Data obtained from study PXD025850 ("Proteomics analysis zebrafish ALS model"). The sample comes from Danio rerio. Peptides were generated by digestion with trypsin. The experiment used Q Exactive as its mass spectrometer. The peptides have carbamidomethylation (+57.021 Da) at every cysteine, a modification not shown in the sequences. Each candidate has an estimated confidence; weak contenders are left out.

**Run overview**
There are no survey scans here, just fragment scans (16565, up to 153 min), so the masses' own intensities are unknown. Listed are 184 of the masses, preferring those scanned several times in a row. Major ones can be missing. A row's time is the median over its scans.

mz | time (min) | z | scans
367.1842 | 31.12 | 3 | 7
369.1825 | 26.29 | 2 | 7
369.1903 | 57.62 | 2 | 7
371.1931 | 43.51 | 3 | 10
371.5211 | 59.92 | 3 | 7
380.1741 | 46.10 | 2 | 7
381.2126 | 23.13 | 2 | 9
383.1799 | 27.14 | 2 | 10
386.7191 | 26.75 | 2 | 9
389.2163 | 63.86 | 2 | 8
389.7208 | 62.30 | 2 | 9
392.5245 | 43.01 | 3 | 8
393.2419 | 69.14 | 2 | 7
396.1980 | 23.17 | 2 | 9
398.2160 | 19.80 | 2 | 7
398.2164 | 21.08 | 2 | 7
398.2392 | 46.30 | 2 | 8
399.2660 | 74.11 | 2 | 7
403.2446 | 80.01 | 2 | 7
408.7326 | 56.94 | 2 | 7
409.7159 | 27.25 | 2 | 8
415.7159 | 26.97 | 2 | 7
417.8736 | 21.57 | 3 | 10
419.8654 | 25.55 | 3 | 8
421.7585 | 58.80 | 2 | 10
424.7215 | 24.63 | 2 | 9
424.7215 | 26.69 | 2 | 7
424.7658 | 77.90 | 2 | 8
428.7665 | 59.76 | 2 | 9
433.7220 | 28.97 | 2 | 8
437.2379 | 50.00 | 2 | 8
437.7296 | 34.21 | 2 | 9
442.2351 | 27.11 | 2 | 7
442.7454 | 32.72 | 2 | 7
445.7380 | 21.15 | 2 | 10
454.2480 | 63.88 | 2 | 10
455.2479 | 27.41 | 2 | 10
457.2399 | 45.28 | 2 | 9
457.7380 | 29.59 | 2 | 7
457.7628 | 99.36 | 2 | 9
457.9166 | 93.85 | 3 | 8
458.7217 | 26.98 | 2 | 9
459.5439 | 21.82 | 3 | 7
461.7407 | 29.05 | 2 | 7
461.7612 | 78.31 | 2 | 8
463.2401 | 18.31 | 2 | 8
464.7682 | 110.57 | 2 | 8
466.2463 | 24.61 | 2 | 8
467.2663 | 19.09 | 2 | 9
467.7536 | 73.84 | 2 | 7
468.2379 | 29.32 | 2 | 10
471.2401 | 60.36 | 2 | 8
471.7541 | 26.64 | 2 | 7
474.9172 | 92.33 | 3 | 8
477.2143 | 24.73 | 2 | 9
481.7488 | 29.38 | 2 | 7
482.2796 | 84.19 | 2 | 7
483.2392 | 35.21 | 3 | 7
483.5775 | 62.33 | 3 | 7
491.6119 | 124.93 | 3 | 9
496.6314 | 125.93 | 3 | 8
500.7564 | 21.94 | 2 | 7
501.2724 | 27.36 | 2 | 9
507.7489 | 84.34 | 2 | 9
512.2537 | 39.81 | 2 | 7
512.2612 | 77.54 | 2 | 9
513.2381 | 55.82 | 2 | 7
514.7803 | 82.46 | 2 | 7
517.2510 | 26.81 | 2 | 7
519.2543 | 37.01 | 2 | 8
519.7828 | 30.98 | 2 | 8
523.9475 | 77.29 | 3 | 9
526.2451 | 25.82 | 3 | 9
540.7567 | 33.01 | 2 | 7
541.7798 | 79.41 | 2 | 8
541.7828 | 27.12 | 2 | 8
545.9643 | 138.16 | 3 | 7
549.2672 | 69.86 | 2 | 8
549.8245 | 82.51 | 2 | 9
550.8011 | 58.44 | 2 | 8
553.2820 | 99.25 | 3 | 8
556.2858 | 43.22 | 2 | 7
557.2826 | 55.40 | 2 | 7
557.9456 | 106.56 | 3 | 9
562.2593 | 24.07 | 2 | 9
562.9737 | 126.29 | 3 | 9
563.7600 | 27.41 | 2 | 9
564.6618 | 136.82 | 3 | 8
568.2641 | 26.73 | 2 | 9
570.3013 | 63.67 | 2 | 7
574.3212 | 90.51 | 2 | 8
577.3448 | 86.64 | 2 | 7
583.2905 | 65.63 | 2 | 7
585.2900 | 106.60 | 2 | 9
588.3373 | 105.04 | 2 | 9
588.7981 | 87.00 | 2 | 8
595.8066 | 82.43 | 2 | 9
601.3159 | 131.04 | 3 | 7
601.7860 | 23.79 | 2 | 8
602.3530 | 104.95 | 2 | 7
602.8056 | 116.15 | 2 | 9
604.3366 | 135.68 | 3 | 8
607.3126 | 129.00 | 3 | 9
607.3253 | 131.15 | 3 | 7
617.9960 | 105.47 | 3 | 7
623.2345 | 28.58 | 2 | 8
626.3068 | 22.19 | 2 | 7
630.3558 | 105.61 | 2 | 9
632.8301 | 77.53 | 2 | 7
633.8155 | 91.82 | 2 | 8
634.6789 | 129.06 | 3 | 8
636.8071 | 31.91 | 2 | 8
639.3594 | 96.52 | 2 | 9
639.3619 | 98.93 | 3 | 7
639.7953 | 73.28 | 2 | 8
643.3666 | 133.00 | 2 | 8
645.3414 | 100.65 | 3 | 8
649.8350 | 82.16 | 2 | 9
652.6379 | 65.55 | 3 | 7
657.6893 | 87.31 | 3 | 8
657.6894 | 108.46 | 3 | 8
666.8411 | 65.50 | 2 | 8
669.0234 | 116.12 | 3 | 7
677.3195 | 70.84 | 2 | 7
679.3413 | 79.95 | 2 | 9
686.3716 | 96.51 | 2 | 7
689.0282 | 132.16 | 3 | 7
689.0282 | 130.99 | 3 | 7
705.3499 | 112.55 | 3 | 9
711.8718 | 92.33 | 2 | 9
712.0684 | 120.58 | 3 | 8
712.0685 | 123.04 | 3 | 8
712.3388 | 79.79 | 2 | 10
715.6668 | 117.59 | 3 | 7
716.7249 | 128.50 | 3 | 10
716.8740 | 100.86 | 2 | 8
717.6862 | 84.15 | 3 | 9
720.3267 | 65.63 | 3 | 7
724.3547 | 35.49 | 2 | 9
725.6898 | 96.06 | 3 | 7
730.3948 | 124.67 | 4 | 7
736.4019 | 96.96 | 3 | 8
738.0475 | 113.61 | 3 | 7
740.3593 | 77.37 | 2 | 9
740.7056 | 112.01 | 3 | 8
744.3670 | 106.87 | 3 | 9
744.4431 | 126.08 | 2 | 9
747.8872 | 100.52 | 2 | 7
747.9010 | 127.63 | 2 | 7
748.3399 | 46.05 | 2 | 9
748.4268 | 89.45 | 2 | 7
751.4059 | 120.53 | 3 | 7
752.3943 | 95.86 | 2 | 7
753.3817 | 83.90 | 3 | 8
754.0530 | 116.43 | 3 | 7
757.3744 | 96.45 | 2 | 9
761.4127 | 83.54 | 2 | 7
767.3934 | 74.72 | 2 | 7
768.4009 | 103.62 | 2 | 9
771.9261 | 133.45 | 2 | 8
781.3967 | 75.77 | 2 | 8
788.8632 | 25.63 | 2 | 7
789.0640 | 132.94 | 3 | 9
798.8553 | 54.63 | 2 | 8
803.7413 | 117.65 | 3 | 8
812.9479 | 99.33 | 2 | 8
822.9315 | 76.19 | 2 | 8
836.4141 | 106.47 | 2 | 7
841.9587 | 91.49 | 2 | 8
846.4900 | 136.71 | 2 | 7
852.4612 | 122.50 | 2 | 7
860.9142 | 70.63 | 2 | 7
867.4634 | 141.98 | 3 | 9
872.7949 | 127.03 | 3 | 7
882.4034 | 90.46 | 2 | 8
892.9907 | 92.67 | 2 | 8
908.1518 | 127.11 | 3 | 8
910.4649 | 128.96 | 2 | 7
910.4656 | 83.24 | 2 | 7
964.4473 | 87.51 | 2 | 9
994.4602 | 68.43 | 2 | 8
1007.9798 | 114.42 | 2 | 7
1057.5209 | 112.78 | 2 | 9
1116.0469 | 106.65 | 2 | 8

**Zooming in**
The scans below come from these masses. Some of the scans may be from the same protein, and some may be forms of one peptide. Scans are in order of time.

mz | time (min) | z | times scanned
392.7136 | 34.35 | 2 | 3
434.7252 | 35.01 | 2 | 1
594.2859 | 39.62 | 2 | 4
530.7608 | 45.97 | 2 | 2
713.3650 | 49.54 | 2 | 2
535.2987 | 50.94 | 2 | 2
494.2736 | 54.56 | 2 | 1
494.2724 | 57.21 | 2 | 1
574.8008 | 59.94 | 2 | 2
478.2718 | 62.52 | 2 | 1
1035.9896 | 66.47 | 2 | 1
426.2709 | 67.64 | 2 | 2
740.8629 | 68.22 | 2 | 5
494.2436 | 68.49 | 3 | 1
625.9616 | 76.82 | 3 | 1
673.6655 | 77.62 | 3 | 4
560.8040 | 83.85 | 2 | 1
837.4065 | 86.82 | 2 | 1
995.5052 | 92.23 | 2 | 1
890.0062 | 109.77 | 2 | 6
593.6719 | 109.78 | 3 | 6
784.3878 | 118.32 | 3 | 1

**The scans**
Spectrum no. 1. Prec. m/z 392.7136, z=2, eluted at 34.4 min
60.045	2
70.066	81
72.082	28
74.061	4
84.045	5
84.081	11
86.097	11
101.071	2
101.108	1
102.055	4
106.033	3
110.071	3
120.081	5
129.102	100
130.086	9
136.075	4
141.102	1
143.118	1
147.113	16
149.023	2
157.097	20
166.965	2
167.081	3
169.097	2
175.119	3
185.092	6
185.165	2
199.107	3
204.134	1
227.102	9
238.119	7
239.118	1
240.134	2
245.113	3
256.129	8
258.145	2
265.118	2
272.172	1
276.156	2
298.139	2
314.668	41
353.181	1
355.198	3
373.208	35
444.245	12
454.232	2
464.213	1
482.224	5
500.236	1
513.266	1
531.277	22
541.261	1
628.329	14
Top hit: GVPSAPEK - high, 99%
Annotation: S immonium 60.05, P immonium 70.07, V immonium 72.08, E-18 immonium 84.05, K-17 immonium 84.08, K immonium 101.11, E immonium 102.06, a2 129.10, y1-17 130.09, internal AP-28 141.10, y1 147.11, b2 157.10, internal PS-18 167.08, internal AP 169.10, internal PS 185.09, internal PE-28 199.11, internal PE 227.10, internal PSA-18 238.12, internal PSA 256.13, y2-18 258.15, y2 276.16, internal APE 298.14, y6^2 314.67, internal PSAP 353.18, y3-18 355.20, y3 373.21, y4 444.25, internal PSAPE 482.22, y5-18 513.27, y5 531.28, y6 628.33

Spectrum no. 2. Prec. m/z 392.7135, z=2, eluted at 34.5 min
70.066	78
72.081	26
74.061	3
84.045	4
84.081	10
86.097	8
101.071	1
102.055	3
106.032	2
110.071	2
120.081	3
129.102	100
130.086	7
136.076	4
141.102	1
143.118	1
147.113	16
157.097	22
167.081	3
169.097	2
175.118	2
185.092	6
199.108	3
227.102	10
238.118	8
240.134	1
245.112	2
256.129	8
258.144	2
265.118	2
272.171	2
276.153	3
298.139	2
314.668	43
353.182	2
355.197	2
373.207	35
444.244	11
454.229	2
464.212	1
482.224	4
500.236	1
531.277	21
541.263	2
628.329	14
The same precursor as scan 1 and at about the same time. Shared peaks include that scan's b2, y1, y2, y3, y4, y5, y6 and y6^2.
Top hit: GVPSAPEK - high, 99%
Annotation: P immonium 70.07, V immonium 72.08, E-18 immonium 84.05, K-17 immonium 84.08, E immonium 102.06, a2 129.10, y1-17 130.09, internal AP-28 141.10, y1 147.11, b2 157.10, internal PS-18 167.08, internal AP 169.10, internal PS 185.09, internal PE-28 199.11, internal PE 227.10, internal PSA-18 238.12, internal PSA 256.13, y2-18 258.14, y2 276.15, internal APE 298.14, y6^2 314.67, internal PSAP 353.18, y3-18 355.20, y3 373.21, y4 444.24, internal PSAPE 482.22, y5 531.28, y6 628.33

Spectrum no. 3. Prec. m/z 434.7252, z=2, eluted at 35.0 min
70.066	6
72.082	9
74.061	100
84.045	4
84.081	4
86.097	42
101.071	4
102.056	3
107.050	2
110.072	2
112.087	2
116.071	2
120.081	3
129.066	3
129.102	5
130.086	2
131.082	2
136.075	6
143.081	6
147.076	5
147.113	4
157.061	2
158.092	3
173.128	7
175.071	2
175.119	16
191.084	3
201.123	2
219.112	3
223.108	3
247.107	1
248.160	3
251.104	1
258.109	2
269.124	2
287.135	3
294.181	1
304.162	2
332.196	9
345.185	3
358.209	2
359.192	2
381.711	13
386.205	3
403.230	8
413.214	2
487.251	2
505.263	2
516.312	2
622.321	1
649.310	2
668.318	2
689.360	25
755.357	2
Top hit: LSYEQTK - high, 99%
Annotation: T immonium 74.06, E-18 immonium 84.05, K-17 immonium 84.08, L/I immonium 86.10, Q immonium 101.07, E immonium 102.06, y1-18 129.10, y1-17 130.09, Y immonium 136.08, y1 147.11, a2 173.13, b2 201.12, y2 248.16, y3-18 358.21, y3-17 359.19, y4-18 487.25, y4 505.26, y5 668.32, y6 755.36

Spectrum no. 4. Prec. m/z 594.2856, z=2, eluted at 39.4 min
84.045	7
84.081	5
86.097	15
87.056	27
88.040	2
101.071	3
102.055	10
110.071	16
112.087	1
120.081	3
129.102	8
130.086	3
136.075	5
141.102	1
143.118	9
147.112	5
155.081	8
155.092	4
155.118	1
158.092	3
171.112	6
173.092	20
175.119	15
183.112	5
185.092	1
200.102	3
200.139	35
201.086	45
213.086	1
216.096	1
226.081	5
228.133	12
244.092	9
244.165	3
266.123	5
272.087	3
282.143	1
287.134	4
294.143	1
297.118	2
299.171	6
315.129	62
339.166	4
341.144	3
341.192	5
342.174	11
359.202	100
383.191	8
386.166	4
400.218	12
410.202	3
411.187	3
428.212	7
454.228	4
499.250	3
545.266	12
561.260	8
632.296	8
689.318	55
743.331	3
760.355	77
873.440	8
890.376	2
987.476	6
Top hit: AENIAGASDPSR - high, 99%
Annotation: E-18 immonium 84.05, L/I immonium 86.10, N immonium 87.06, D immonium 88.04, E immonium 102.06, R-17 immonium 112.09, y1-17 158.09, a2 173.09, y1 175.12, internal PS 185.09, internal AGA 200.10, internal NI-28 200.14, b2 201.09, internal DP 213.09, internal GAS 216.10, internal EN-18 226.08, internal NI 228.13, internal EN 244.09, a3 287.13, b3-18 297.12, internal NIA 299.17, b3 315.13, y3-18 341.19, y3-17 342.17, y3 359.20, a4 400.22, b4-18 410.20, b4-17 411.19, b4 428.21, b5 499.25, y5 561.26, y6 632.30, y7 689.32, y8-17 743.33, y8 760.36, y9 873.44, y10 987.48

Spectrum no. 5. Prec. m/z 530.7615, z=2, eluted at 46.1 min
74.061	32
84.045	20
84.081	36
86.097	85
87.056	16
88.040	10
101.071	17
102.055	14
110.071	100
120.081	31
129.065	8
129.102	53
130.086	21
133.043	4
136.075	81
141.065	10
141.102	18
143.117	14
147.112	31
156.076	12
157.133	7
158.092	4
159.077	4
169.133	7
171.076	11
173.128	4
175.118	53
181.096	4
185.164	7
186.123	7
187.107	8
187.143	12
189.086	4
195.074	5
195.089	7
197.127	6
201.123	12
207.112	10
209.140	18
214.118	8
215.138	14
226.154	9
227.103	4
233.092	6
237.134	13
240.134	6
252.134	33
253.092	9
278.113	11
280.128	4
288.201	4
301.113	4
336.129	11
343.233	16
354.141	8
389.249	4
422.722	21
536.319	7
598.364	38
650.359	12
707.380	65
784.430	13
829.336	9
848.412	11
Top hit: TDHGNFTIR - high, 99%
Annotation: a1 74.06, L/I immonium 86.10, N immonium 87.06, D immonium 88.04, H immonium 110.07, F immonium 120.08, y1-17 158.09, y1 175.12, a2 189.09, y2 288.20, b3-18 336.13, b3 354.14, y3 389.25, y7^2 422.72, y4 536.32, y5 650.36, y6 707.38

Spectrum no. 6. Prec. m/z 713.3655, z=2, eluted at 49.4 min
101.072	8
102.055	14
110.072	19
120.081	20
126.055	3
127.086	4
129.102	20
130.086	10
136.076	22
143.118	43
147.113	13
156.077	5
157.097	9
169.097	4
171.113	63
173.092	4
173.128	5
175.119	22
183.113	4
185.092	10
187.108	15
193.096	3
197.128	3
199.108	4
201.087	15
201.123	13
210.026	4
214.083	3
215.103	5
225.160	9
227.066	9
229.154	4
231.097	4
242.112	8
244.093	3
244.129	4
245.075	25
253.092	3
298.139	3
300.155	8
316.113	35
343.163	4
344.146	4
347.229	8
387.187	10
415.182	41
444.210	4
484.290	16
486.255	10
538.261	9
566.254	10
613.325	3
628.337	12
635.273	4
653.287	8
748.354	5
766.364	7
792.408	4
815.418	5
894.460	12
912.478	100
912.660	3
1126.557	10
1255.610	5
Top hit: VAEDVPTTEHSLK - high, 99%
Annotation: E immonium 102.06, H immonium 110.07, y1-18 129.10, y1-17 130.09, a2 143.12, y1 147.11, b2 171.11, internal AE-28 173.09, internal SL-28 173.13, internal SL-18 183.11, internal DV-28 187.11, internal VP 197.13, internal PT 199.11, internal AE 201.09, internal SL 201.12, internal DV 215.10, internal ED-18 227.07, internal TE 231.10, internal ED 245.08, b3 300.16, internal AED 316.11, internal EDV 344.15, y3 347.23, a4 387.19, b4 415.18, y4 484.29, internal PTTEH 566.25, y5 613.33, internal PTTEHS 653.29, y7 815.42, y8-18 894.46, y8 912.48, y11 1255.61

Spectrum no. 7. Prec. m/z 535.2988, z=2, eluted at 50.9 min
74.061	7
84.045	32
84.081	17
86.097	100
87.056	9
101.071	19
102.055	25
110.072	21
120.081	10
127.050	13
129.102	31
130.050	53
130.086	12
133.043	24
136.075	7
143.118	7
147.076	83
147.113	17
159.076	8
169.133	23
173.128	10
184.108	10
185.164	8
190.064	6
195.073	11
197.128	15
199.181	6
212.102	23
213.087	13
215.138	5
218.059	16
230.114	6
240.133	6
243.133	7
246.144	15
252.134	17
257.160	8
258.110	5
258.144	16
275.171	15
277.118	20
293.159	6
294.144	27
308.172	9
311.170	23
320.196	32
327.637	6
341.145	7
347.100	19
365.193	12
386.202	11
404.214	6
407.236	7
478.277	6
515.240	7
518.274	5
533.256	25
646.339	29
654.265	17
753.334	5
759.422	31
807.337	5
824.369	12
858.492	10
Top hit: NPVIIEEQK - high, 99%
Annotation: E-18 immonium 84.05, K-17 immonium 84.08, L/I immonium 86.10, a1 87.06, Q immonium 101.07, E immonium 102.06, y1-18 129.10, y1-17 130.09, y1 147.11, a2 184.11, b2-17 195.07, b2 212.10, y2-18 257.16, y2-17 258.14, y2 275.17, b3-18 293.16, b3-17 294.14, b3 311.17, y3-18 386.20, y3 404.21, y8^2 478.28, y4-18 515.24, y4 533.26, y5 646.34, y6 759.42, y7 858.49

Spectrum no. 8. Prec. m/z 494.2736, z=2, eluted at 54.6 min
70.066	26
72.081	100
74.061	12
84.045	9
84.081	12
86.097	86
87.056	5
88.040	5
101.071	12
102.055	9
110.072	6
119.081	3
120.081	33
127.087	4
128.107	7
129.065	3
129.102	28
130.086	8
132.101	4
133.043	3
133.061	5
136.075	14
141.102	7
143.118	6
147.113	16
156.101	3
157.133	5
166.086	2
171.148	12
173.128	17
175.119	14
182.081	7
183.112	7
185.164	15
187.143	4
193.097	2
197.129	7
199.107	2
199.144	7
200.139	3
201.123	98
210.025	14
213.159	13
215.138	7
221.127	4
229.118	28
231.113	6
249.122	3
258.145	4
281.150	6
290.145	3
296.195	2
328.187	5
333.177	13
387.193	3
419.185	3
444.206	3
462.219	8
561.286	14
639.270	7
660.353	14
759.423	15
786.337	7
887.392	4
Top hit: DLVVVEGEK - low, 50% / DIVVVEGEK - low, 50%
Annotation for the first candidate: V immonium 72.08, E-18 immonium 84.05, K-17 immonium 84.08, L/I immonium 86.10, a1 88.04, E immonium 102.06, y1-18 129.10, y1-17 130.09, y1 147.11, internal VV-28 171.15, internal LV-28 185.16, internal VV 199.14, a2 201.12, internal LV 213.16, b2 229.12, y2-18 258.15, y5^2 281.15, b3 328.19, y3 333.18, y4-18 444.21, y4 462.22, y5 561.29, y6 660.35, y7 759.42

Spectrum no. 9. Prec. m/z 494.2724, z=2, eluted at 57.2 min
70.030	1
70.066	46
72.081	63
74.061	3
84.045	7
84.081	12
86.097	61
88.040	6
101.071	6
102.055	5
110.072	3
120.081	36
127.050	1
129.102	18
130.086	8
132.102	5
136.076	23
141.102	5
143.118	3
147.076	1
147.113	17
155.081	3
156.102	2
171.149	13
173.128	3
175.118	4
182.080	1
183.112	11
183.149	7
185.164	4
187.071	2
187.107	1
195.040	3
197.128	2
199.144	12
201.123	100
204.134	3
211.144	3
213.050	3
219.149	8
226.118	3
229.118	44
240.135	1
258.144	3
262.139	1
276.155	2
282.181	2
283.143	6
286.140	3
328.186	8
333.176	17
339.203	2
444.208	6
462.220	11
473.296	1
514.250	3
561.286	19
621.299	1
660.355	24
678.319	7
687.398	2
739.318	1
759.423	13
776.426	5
Top hit: DLVVVEGEK - low, 50% / DIVVVEGEK - low, 50%
Annotation for the first candidate: V immonium 72.08, E-18 immonium 84.05, K-17 immonium 84.08, L/I immonium 86.10, a1 88.04, E immonium 102.06, y1-18 129.10, y1-17 130.09, y1 147.11, internal VV-28 171.15, internal EG 187.07, internal VV 199.14, a2 201.12, b2 229.12, y2-18 258.14, y2 276.16, internal VEG 286.14, b3 328.19, y3 333.18, y4-18 444.21, y4 462.22, y5 561.29, y6 660.36, y7 759.42

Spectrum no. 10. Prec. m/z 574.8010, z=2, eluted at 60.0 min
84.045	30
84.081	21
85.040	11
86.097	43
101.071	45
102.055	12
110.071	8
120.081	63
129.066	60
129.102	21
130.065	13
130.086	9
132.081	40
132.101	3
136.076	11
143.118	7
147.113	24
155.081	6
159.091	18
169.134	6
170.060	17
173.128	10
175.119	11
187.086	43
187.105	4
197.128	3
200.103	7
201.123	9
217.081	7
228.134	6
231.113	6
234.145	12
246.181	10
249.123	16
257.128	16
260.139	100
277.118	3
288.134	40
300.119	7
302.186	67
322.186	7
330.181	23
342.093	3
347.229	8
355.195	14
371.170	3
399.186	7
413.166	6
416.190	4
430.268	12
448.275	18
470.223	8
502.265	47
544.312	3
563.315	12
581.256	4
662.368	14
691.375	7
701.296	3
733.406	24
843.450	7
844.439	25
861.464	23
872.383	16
Top hit: TWQAVDTTVK - high, 99%
Annotation: Q-17 immonium 84.05, K-17 immonium 84.08, Q immonium 101.07, y1-18 129.10, y1-17 130.09, y1 147.11, W immonium 159.09, y2 246.18, a2 260.14, b2 288.13, y3 347.23, b3 416.19, y4-18 430.27, y4 448.28, y6 662.37, y7 733.41, y8-18 843.45, y8-17 844.44, y8 861.46

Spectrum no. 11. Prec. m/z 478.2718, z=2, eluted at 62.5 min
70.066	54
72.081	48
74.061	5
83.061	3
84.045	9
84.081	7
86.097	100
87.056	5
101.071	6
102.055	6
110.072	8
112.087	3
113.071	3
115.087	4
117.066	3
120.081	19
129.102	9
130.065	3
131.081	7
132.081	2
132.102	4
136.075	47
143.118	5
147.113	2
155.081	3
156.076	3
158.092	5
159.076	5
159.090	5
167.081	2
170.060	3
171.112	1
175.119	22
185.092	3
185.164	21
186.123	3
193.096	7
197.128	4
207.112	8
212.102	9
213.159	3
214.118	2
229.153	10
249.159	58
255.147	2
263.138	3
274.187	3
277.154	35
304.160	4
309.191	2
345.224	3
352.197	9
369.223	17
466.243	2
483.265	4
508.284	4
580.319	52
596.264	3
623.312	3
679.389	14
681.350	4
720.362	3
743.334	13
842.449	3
Top hit: LYVPNPPR - high, 99%
Annotation: P immonium 70.07, V immonium 72.08, L/I immonium 86.10, N immonium 87.06, R-17 immonium 112.09, Y immonium 136.08, y1-17 158.09, y1 175.12, internal VP 197.13, internal PN 212.10, a2 249.16, y2-17 255.15, internal YV 263.14, b2 277.15, y3-17 352.20, y3 369.22, y4-17 466.24, y4 483.27, y5 580.32, y6 679.39, y7 842.45

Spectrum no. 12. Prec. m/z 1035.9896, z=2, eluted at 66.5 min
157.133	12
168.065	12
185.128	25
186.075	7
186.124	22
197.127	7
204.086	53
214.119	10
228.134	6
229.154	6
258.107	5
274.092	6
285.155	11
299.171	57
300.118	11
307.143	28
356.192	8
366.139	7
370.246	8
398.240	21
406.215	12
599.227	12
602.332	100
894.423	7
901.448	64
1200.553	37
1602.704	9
Top hit: AINVAGESEPSDPSDPVVCK - fairly high, 90%
Annotation: a2 157.13, b2 185.13, internal NV-28 186.12, internal PV 197.13, internal NV 214.12, internal IN 228.13, internal AGE 258.11, internal NVA 285.16, b3 299.17, internal PSD 300.12, y2 307.14, a4 370.25, b4 398.24, y3 406.22, internal PSDPSD 599.23, y5 602.33, y8 901.45, y11 1200.55, y15 1602.70

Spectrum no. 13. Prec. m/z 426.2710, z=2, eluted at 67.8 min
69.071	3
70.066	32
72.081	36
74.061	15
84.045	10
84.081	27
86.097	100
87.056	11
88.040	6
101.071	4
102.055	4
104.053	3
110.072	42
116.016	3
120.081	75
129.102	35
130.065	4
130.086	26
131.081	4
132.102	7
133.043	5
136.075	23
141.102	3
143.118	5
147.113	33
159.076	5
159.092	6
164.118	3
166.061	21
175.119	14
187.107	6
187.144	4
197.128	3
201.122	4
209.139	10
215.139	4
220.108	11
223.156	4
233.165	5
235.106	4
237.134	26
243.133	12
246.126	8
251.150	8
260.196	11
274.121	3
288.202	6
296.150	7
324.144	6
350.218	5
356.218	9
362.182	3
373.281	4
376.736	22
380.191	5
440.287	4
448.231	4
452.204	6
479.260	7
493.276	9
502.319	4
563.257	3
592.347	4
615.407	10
Top hit: VHLELLK - high, 99%
Annotation: V immonium 72.08, E-18 immonium 84.05, K-17 immonium 84.08, L/I immonium 86.10, E immonium 102.06, H immonium 110.07, y1-18 129.10, y1-17 130.09, y1 147.11, a2 209.14, internal LE-28 215.14, internal HL-28 223.16, b2 237.13, internal LE 243.13, internal HL 251.15, y2 260.20, b3 350.22, internal LEL 356.22, internal HLE-18 362.18, y3 373.28, y6^2 376.74, internal HLE 380.19, b4 479.26, internal HLEL 493.28, y4 502.32, b5 592.35, y5 615.41

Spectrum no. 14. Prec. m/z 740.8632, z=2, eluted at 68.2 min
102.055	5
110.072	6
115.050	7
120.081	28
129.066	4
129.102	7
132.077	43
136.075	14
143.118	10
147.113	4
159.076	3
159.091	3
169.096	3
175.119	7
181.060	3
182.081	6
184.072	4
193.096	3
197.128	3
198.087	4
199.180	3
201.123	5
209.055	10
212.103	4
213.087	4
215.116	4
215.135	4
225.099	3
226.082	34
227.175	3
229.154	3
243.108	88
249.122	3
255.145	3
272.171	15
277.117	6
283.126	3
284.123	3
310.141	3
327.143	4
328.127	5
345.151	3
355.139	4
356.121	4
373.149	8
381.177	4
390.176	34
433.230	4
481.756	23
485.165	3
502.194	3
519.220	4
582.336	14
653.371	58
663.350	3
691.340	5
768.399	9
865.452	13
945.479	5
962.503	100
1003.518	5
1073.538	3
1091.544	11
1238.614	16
Top hit: NQFEPPDAPNVPR - high, 99%
Annotation: E immonium 102.06, F immonium 120.08, internal AP 169.10, y1 175.12, internal VP 197.13, internal PN 212.10, internal PD 213.09, a2 215.12, b2-18 225.10, b2-17 226.08, b2 243.11, internal FE-28 249.12, y2-17 255.15, y2 272.17, internal FE 277.12, internal PDA 284.12, internal PPD 310.14, b3-17 373.15, internal PPDA 381.18, b3 390.18, y8^2 433.23, y9^2 481.76, b4-17 502.19, b4 519.22, y5 582.34, y6 653.37, y7 768.40, y8 865.45, y9-17 945.48, y9 962.50, y10-18 1073.54, y10 1091.54, y11 1238.61

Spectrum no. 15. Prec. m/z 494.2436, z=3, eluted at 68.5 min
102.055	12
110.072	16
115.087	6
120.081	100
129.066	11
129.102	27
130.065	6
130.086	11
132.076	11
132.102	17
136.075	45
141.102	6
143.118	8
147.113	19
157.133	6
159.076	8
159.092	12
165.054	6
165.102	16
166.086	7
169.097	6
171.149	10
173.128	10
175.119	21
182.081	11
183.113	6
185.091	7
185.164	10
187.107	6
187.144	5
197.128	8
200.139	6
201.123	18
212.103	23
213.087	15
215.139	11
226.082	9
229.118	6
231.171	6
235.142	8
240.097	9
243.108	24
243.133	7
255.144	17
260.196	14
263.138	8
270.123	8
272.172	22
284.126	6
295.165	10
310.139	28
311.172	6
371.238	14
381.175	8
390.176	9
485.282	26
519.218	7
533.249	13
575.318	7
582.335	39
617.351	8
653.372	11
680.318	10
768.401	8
Same neutral mass as scan 14, in a different charge state and at about the same time. Recurring here: that scan's b2, b3, b4, y1, y2, y5, y6 and y7.
Top hit: NQFEPPDAPNVPR - high, 99%
Annotation: E immonium 102.06, F immonium 120.08, y1 175.12, b2-17 226.08, b2 243.11, y2-17 255.14, y2 272.17, internal PDA 284.13, internal PPD 310.14, internal PNV 311.17, y3 371.24, internal PPDA 381.18, b3 390.18, y4 485.28, b4 519.22, y5 582.34, y6 653.37, y7 768.40

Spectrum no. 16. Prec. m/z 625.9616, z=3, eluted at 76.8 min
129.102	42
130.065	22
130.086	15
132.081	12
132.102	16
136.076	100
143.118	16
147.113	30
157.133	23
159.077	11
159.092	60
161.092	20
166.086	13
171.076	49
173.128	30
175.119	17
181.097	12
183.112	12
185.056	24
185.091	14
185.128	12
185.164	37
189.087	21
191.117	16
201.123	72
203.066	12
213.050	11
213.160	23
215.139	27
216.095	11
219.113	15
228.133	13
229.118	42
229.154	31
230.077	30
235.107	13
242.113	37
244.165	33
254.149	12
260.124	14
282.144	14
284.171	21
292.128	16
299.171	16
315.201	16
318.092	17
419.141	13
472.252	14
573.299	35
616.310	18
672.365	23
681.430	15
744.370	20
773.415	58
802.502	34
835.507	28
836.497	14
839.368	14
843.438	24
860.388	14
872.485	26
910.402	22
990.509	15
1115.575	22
Top hit: DNTSDDIGWVTVTSTHK - high, 99%
Annotation: y1-18 129.10, y1-17 130.09, y1 147.11, W immonium 159.09, b2-17 213.05, b2 230.08, y2 284.17, internal SDD 318.09, internal TSDD 419.14, y4 472.25, y5 573.30, y6 672.37, y7 773.42, y8 872.49, y10 1115.58
Probably mixed in: TSAFVQWDAPK/2 at m/z 625.31, with b2 189.09, y2 244.17, b3 260.12, y3 315.20, y5 616.31, y6 744.37, y7 843.44, y8 990.51

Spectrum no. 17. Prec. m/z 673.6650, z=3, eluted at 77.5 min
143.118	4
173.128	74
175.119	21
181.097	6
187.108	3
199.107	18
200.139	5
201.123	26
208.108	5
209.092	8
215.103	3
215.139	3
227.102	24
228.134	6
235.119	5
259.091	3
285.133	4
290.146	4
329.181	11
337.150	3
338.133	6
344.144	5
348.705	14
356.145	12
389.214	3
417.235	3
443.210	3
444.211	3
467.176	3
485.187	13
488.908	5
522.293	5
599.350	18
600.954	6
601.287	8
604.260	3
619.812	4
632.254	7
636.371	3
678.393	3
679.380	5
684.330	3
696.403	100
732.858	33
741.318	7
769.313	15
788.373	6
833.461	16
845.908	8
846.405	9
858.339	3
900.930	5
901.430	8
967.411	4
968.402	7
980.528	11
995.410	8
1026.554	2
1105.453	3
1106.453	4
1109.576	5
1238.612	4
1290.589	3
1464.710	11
Top hit: TVQPEPEEEFHPPLVDR - high, 99%
Annotation: a2 173.13, y1 175.12, internal VD-28 187.11, internal PE-28 199.11, internal VQ-28 200.14, b2 201.12, internal PE-18 209.09, internal VD 215.10, internal PE 227.10, internal VQ 228.13, internal HP 235.12, internal EE 259.09, internal FH 285.13, y2 290.15, b3 329.18, internal EPE-18 338.13, y6^2 348.71, internal EPE 356.15, y3 389.21, y7^2 417.24, internal EPEE 485.19, internal PPLVD 522.29, y5 599.35, y10^2 619.81, internal PEEEF 632.25, y6-18 678.39, y6-17 679.38, y11^2 684.33, y6 696.40, y12^2 732.86, internal PEEEFH 769.31, y13-18^2 788.37, y7 833.46, y14^2 845.91, y14^2 isotope 846.41, y15-18^2 900.93, y15-17^2 901.43, y8 980.53, y9 1109.58, y10 1238.61, y12 1464.71

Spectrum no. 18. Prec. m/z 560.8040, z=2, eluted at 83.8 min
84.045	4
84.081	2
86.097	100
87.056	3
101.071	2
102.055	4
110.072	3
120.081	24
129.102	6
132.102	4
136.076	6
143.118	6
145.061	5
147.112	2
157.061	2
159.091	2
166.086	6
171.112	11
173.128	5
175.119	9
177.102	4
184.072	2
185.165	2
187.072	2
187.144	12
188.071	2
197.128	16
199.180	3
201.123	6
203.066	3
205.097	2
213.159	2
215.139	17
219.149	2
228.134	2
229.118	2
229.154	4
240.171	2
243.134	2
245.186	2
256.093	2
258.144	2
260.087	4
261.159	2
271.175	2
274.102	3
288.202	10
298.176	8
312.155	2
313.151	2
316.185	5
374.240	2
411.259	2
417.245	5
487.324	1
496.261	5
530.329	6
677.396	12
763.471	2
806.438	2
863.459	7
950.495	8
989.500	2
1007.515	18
Top hit: IGSGEFLELR - high, 99%
Annotation: E-18 immonium 84.05, L/I immonium 86.10, E immonium 102.06, F immonium 120.08, a2 143.12, internal GS 145.06, b2 171.11, y1 175.12, internal GE 187.07, internal LE-28 215.14, internal LE 243.13, internal SGE-18 256.09, b3 258.14, internal FL 261.16, y2-17 271.18, internal SGE 274.10, y2 288.20, y3 417.25, y4 530.33, y5 677.40, y6 806.44, y7 863.46, y8 950.50, y9-18 989.50, y9 1007.52

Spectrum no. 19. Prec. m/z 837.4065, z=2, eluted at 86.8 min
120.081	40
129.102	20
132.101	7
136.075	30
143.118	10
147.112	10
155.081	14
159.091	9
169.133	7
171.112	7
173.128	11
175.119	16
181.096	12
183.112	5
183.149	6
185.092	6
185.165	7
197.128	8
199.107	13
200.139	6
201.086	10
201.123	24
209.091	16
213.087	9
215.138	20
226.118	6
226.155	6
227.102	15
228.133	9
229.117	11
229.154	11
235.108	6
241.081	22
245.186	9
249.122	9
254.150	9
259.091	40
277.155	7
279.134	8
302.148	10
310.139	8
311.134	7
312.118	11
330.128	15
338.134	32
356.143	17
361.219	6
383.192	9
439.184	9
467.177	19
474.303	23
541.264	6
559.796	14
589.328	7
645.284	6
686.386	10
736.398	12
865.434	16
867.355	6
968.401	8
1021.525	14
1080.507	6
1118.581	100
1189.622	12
Top hit: EPEEAPGVEFDISVR - high, 99%
Annotation: F immonium 120.08, internal PG 155.08, internal IS-28 173.13, y1 175.12, internal IS-18 183.11, a2 199.11, internal EA 201.09, internal IS 201.12, b2-18 209.09, internal APG 226.12, b2 227.10, internal VE 229.12, internal EE-18 241.08, internal PGV 254.15, internal EE 259.09, internal EEA-18 312.12, internal EEA 330.13, b3-18 338.13, b3 356.14, y3 361.22, internal PGVE 383.19, b4-18 467.18, y4 474.30, y10^2 559.80, y5 589.33, internal PGVEFD 645.28, y6 736.40, y7 865.43, y9 1021.53, y10 1118.58, y11 1189.62

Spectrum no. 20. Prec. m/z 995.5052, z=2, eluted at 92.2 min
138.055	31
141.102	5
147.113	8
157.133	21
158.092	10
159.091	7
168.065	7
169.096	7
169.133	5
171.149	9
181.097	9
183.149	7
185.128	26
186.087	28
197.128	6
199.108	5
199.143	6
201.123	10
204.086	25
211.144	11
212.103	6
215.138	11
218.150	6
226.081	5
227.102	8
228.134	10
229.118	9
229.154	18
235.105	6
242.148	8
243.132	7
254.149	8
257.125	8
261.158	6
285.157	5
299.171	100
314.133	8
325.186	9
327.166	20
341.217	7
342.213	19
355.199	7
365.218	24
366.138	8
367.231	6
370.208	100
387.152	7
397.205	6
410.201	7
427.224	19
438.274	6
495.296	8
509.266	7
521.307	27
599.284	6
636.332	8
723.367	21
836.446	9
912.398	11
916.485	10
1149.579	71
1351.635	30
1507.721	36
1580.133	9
Top hit: AINAIGVSDPSEISDGVFAK - high, 99%
Annotation: y1 147.11, a2 157.13, internal NA-28 158.09, b2 185.13, internal NA 186.09, y2-17 201.12, internal EI-28 215.14, y2 218.15, internal IN 228.13, internal AIG 242.15, internal EI 243.13, b3 299.17, internal PSE 314.13, internal AIGV 341.22, a4 342.21, y3 365.22, b4 370.21, internal SDPS 387.15, y5 521.31, y6 636.33, y7 723.37, y8 836.45, y11 1149.58, y13 1351.64, y15 1507.72

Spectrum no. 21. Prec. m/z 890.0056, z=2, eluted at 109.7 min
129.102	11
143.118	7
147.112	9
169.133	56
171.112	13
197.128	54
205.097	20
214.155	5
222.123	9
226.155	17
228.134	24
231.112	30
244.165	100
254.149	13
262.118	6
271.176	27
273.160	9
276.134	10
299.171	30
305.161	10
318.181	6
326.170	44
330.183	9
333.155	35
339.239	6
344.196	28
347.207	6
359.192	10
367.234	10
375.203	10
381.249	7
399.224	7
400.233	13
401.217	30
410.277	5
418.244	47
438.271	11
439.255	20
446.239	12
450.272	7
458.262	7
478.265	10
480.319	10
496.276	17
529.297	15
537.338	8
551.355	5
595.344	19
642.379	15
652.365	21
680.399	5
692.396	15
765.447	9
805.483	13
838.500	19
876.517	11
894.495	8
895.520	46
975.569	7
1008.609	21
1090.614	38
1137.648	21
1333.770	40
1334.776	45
Top hit: FGLGAPVELGPVLAVDPK - high, 99%
Annotation: y1-18 129.10, y1 147.11, b2 205.10, y2-18 226.16, internal GLG 228.13, y2 244.17, internal GPV 254.15, internal GLGA 299.17, b3 318.18, internal PVE 326.17, a4 347.21, y3 359.19, internal LGPV 367.23, b4 375.20, internal PVLA 381.25, internal VELG 399.22, a5 418.24, y9-18^2 439.26, b5 446.24, y4 458.26, internal PVLAV 480.32, internal PVELG 496.28, y5 529.30, internal PVLAVD 595.34, y6 642.38, y8 838.50, y9 895.52, y10 1008.61, y13 1333.77, y13 isotope 1334.78

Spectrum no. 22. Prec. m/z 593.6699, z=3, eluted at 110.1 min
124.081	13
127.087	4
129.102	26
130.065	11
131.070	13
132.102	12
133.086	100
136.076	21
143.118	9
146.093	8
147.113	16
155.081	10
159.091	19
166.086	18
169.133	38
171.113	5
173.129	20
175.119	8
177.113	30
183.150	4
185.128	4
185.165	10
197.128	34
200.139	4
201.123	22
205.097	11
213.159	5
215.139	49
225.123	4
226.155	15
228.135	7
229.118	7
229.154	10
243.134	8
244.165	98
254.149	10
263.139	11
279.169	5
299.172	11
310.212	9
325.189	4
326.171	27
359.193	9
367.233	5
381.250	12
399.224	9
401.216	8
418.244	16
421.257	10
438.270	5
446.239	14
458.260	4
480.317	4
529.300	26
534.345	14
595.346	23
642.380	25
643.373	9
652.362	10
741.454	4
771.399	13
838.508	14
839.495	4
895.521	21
Same neutral mass as scan 21, in a different charge state and at about the same time. Shared peaks include that scan's y1, y2, y3, y4, y5, y6, y8 and y9.
Top hit: FGLGAPVELGPVLAVDPK - fairly high, 90%
Annotation: y1-18 129.10, y1 147.11, b2 205.10, y2-18 226.16, internal GLG 228.14, y2 244.17, internal GPV 254.15, internal GLGA 299.17, internal PVL 310.21, internal GAPV 325.19, internal PVE 326.17, y3 359.19, internal LGPV 367.23, internal PVLA 381.25, internal VELG 399.22, a5 418.24, b5 446.24, y4 458.26, internal PVLAV 480.32, y5 529.30, internal PVLAVD 595.35, y6 642.38, y7 741.45, b8 771.40, y8 838.51, y9 895.52

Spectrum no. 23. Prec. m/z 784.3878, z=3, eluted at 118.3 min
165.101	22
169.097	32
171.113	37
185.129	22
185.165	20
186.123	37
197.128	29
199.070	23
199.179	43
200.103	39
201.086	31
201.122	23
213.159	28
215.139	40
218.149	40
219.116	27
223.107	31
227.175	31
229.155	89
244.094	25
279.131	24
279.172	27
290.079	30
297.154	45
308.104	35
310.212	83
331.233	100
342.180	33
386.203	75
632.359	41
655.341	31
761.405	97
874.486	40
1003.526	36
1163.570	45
Top hit: VAAENAVGISEFCELEDSVLAK - fairly high, 90%
Annotation: b2 171.11, y2-17 201.12, y2 218.15, y3 331.23, y6 632.36, b7 655.34, y7 761.41, y8 874.49, y9 1003.53, y10 1163.57

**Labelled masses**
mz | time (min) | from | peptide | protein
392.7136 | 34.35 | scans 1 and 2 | GVPSAPEK | ttn.1
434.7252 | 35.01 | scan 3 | LSYEQTK | ttn.1
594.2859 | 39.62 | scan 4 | AENIAGASDPSR | ttn.1
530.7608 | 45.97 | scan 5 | TDHGNFTIR | ttn.1
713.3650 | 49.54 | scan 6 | VAEDVPTTEHSLK | ttn.1
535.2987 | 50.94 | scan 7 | NPVIIEEQK | ttn.1
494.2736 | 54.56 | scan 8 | DLVVVEGEK (I or L uncertain) | ttn.1
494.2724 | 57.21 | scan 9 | DLVVVEGEK (I or L uncertain) | ttn.1
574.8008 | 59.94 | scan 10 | TWQAVDTTVK | ttn.1
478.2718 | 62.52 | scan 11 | LYVPNPPR | ttn.1
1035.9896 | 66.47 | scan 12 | AINVAGESEPSDPSDPVVCK | ttn.1
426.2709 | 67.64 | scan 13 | VHLELLK | ttn.1
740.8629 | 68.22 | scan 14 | NQFEPPDAPNVPR | ttn.1
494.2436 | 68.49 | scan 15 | NQFEPPDAPNVPR | ttn.1
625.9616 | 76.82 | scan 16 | DNTSDDIGWVTVTSTHK | ttn.1
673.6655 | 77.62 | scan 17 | TVQPEPEEEFHPPLVDR | ttn.1
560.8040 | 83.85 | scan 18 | IGSGEFLELR | ttn.1
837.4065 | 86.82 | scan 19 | EPEEAPGVEFDISVR | ttn.1
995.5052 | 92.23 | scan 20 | AINAIGVSDPSEISDGVFAK | ttn.1
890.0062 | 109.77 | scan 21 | FGLGAPVELGPVLAVDPK | ttn.1
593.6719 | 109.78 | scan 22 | FGLGAPVELGPVLAVDPK | ttn.1
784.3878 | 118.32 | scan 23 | VAAENAVGISEFCELEDSVLAK | ttn.1

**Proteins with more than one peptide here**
- Scans 1, 2, 3, 4, 5, 6, 7, 8, 9, 10, 11, 12, 13, 14, 15, 16, 17, 18, 19, 20, 21, 22 and 23: 19 peptides of Titin isoform X4 (ttn.1, A0AC58GHI6). These scans cover residues 8273-8285, 8299-8318, 8321-8328, 8369-8378, 8397-8418, 8602-8621, 8635-8643, 8682-8688, 8799-8817, 8896-8907, 8982-9005, 9019-9027, 9087-9103, 9143-9155, 9342-9356 and 9520-9545 of its 27519 residues.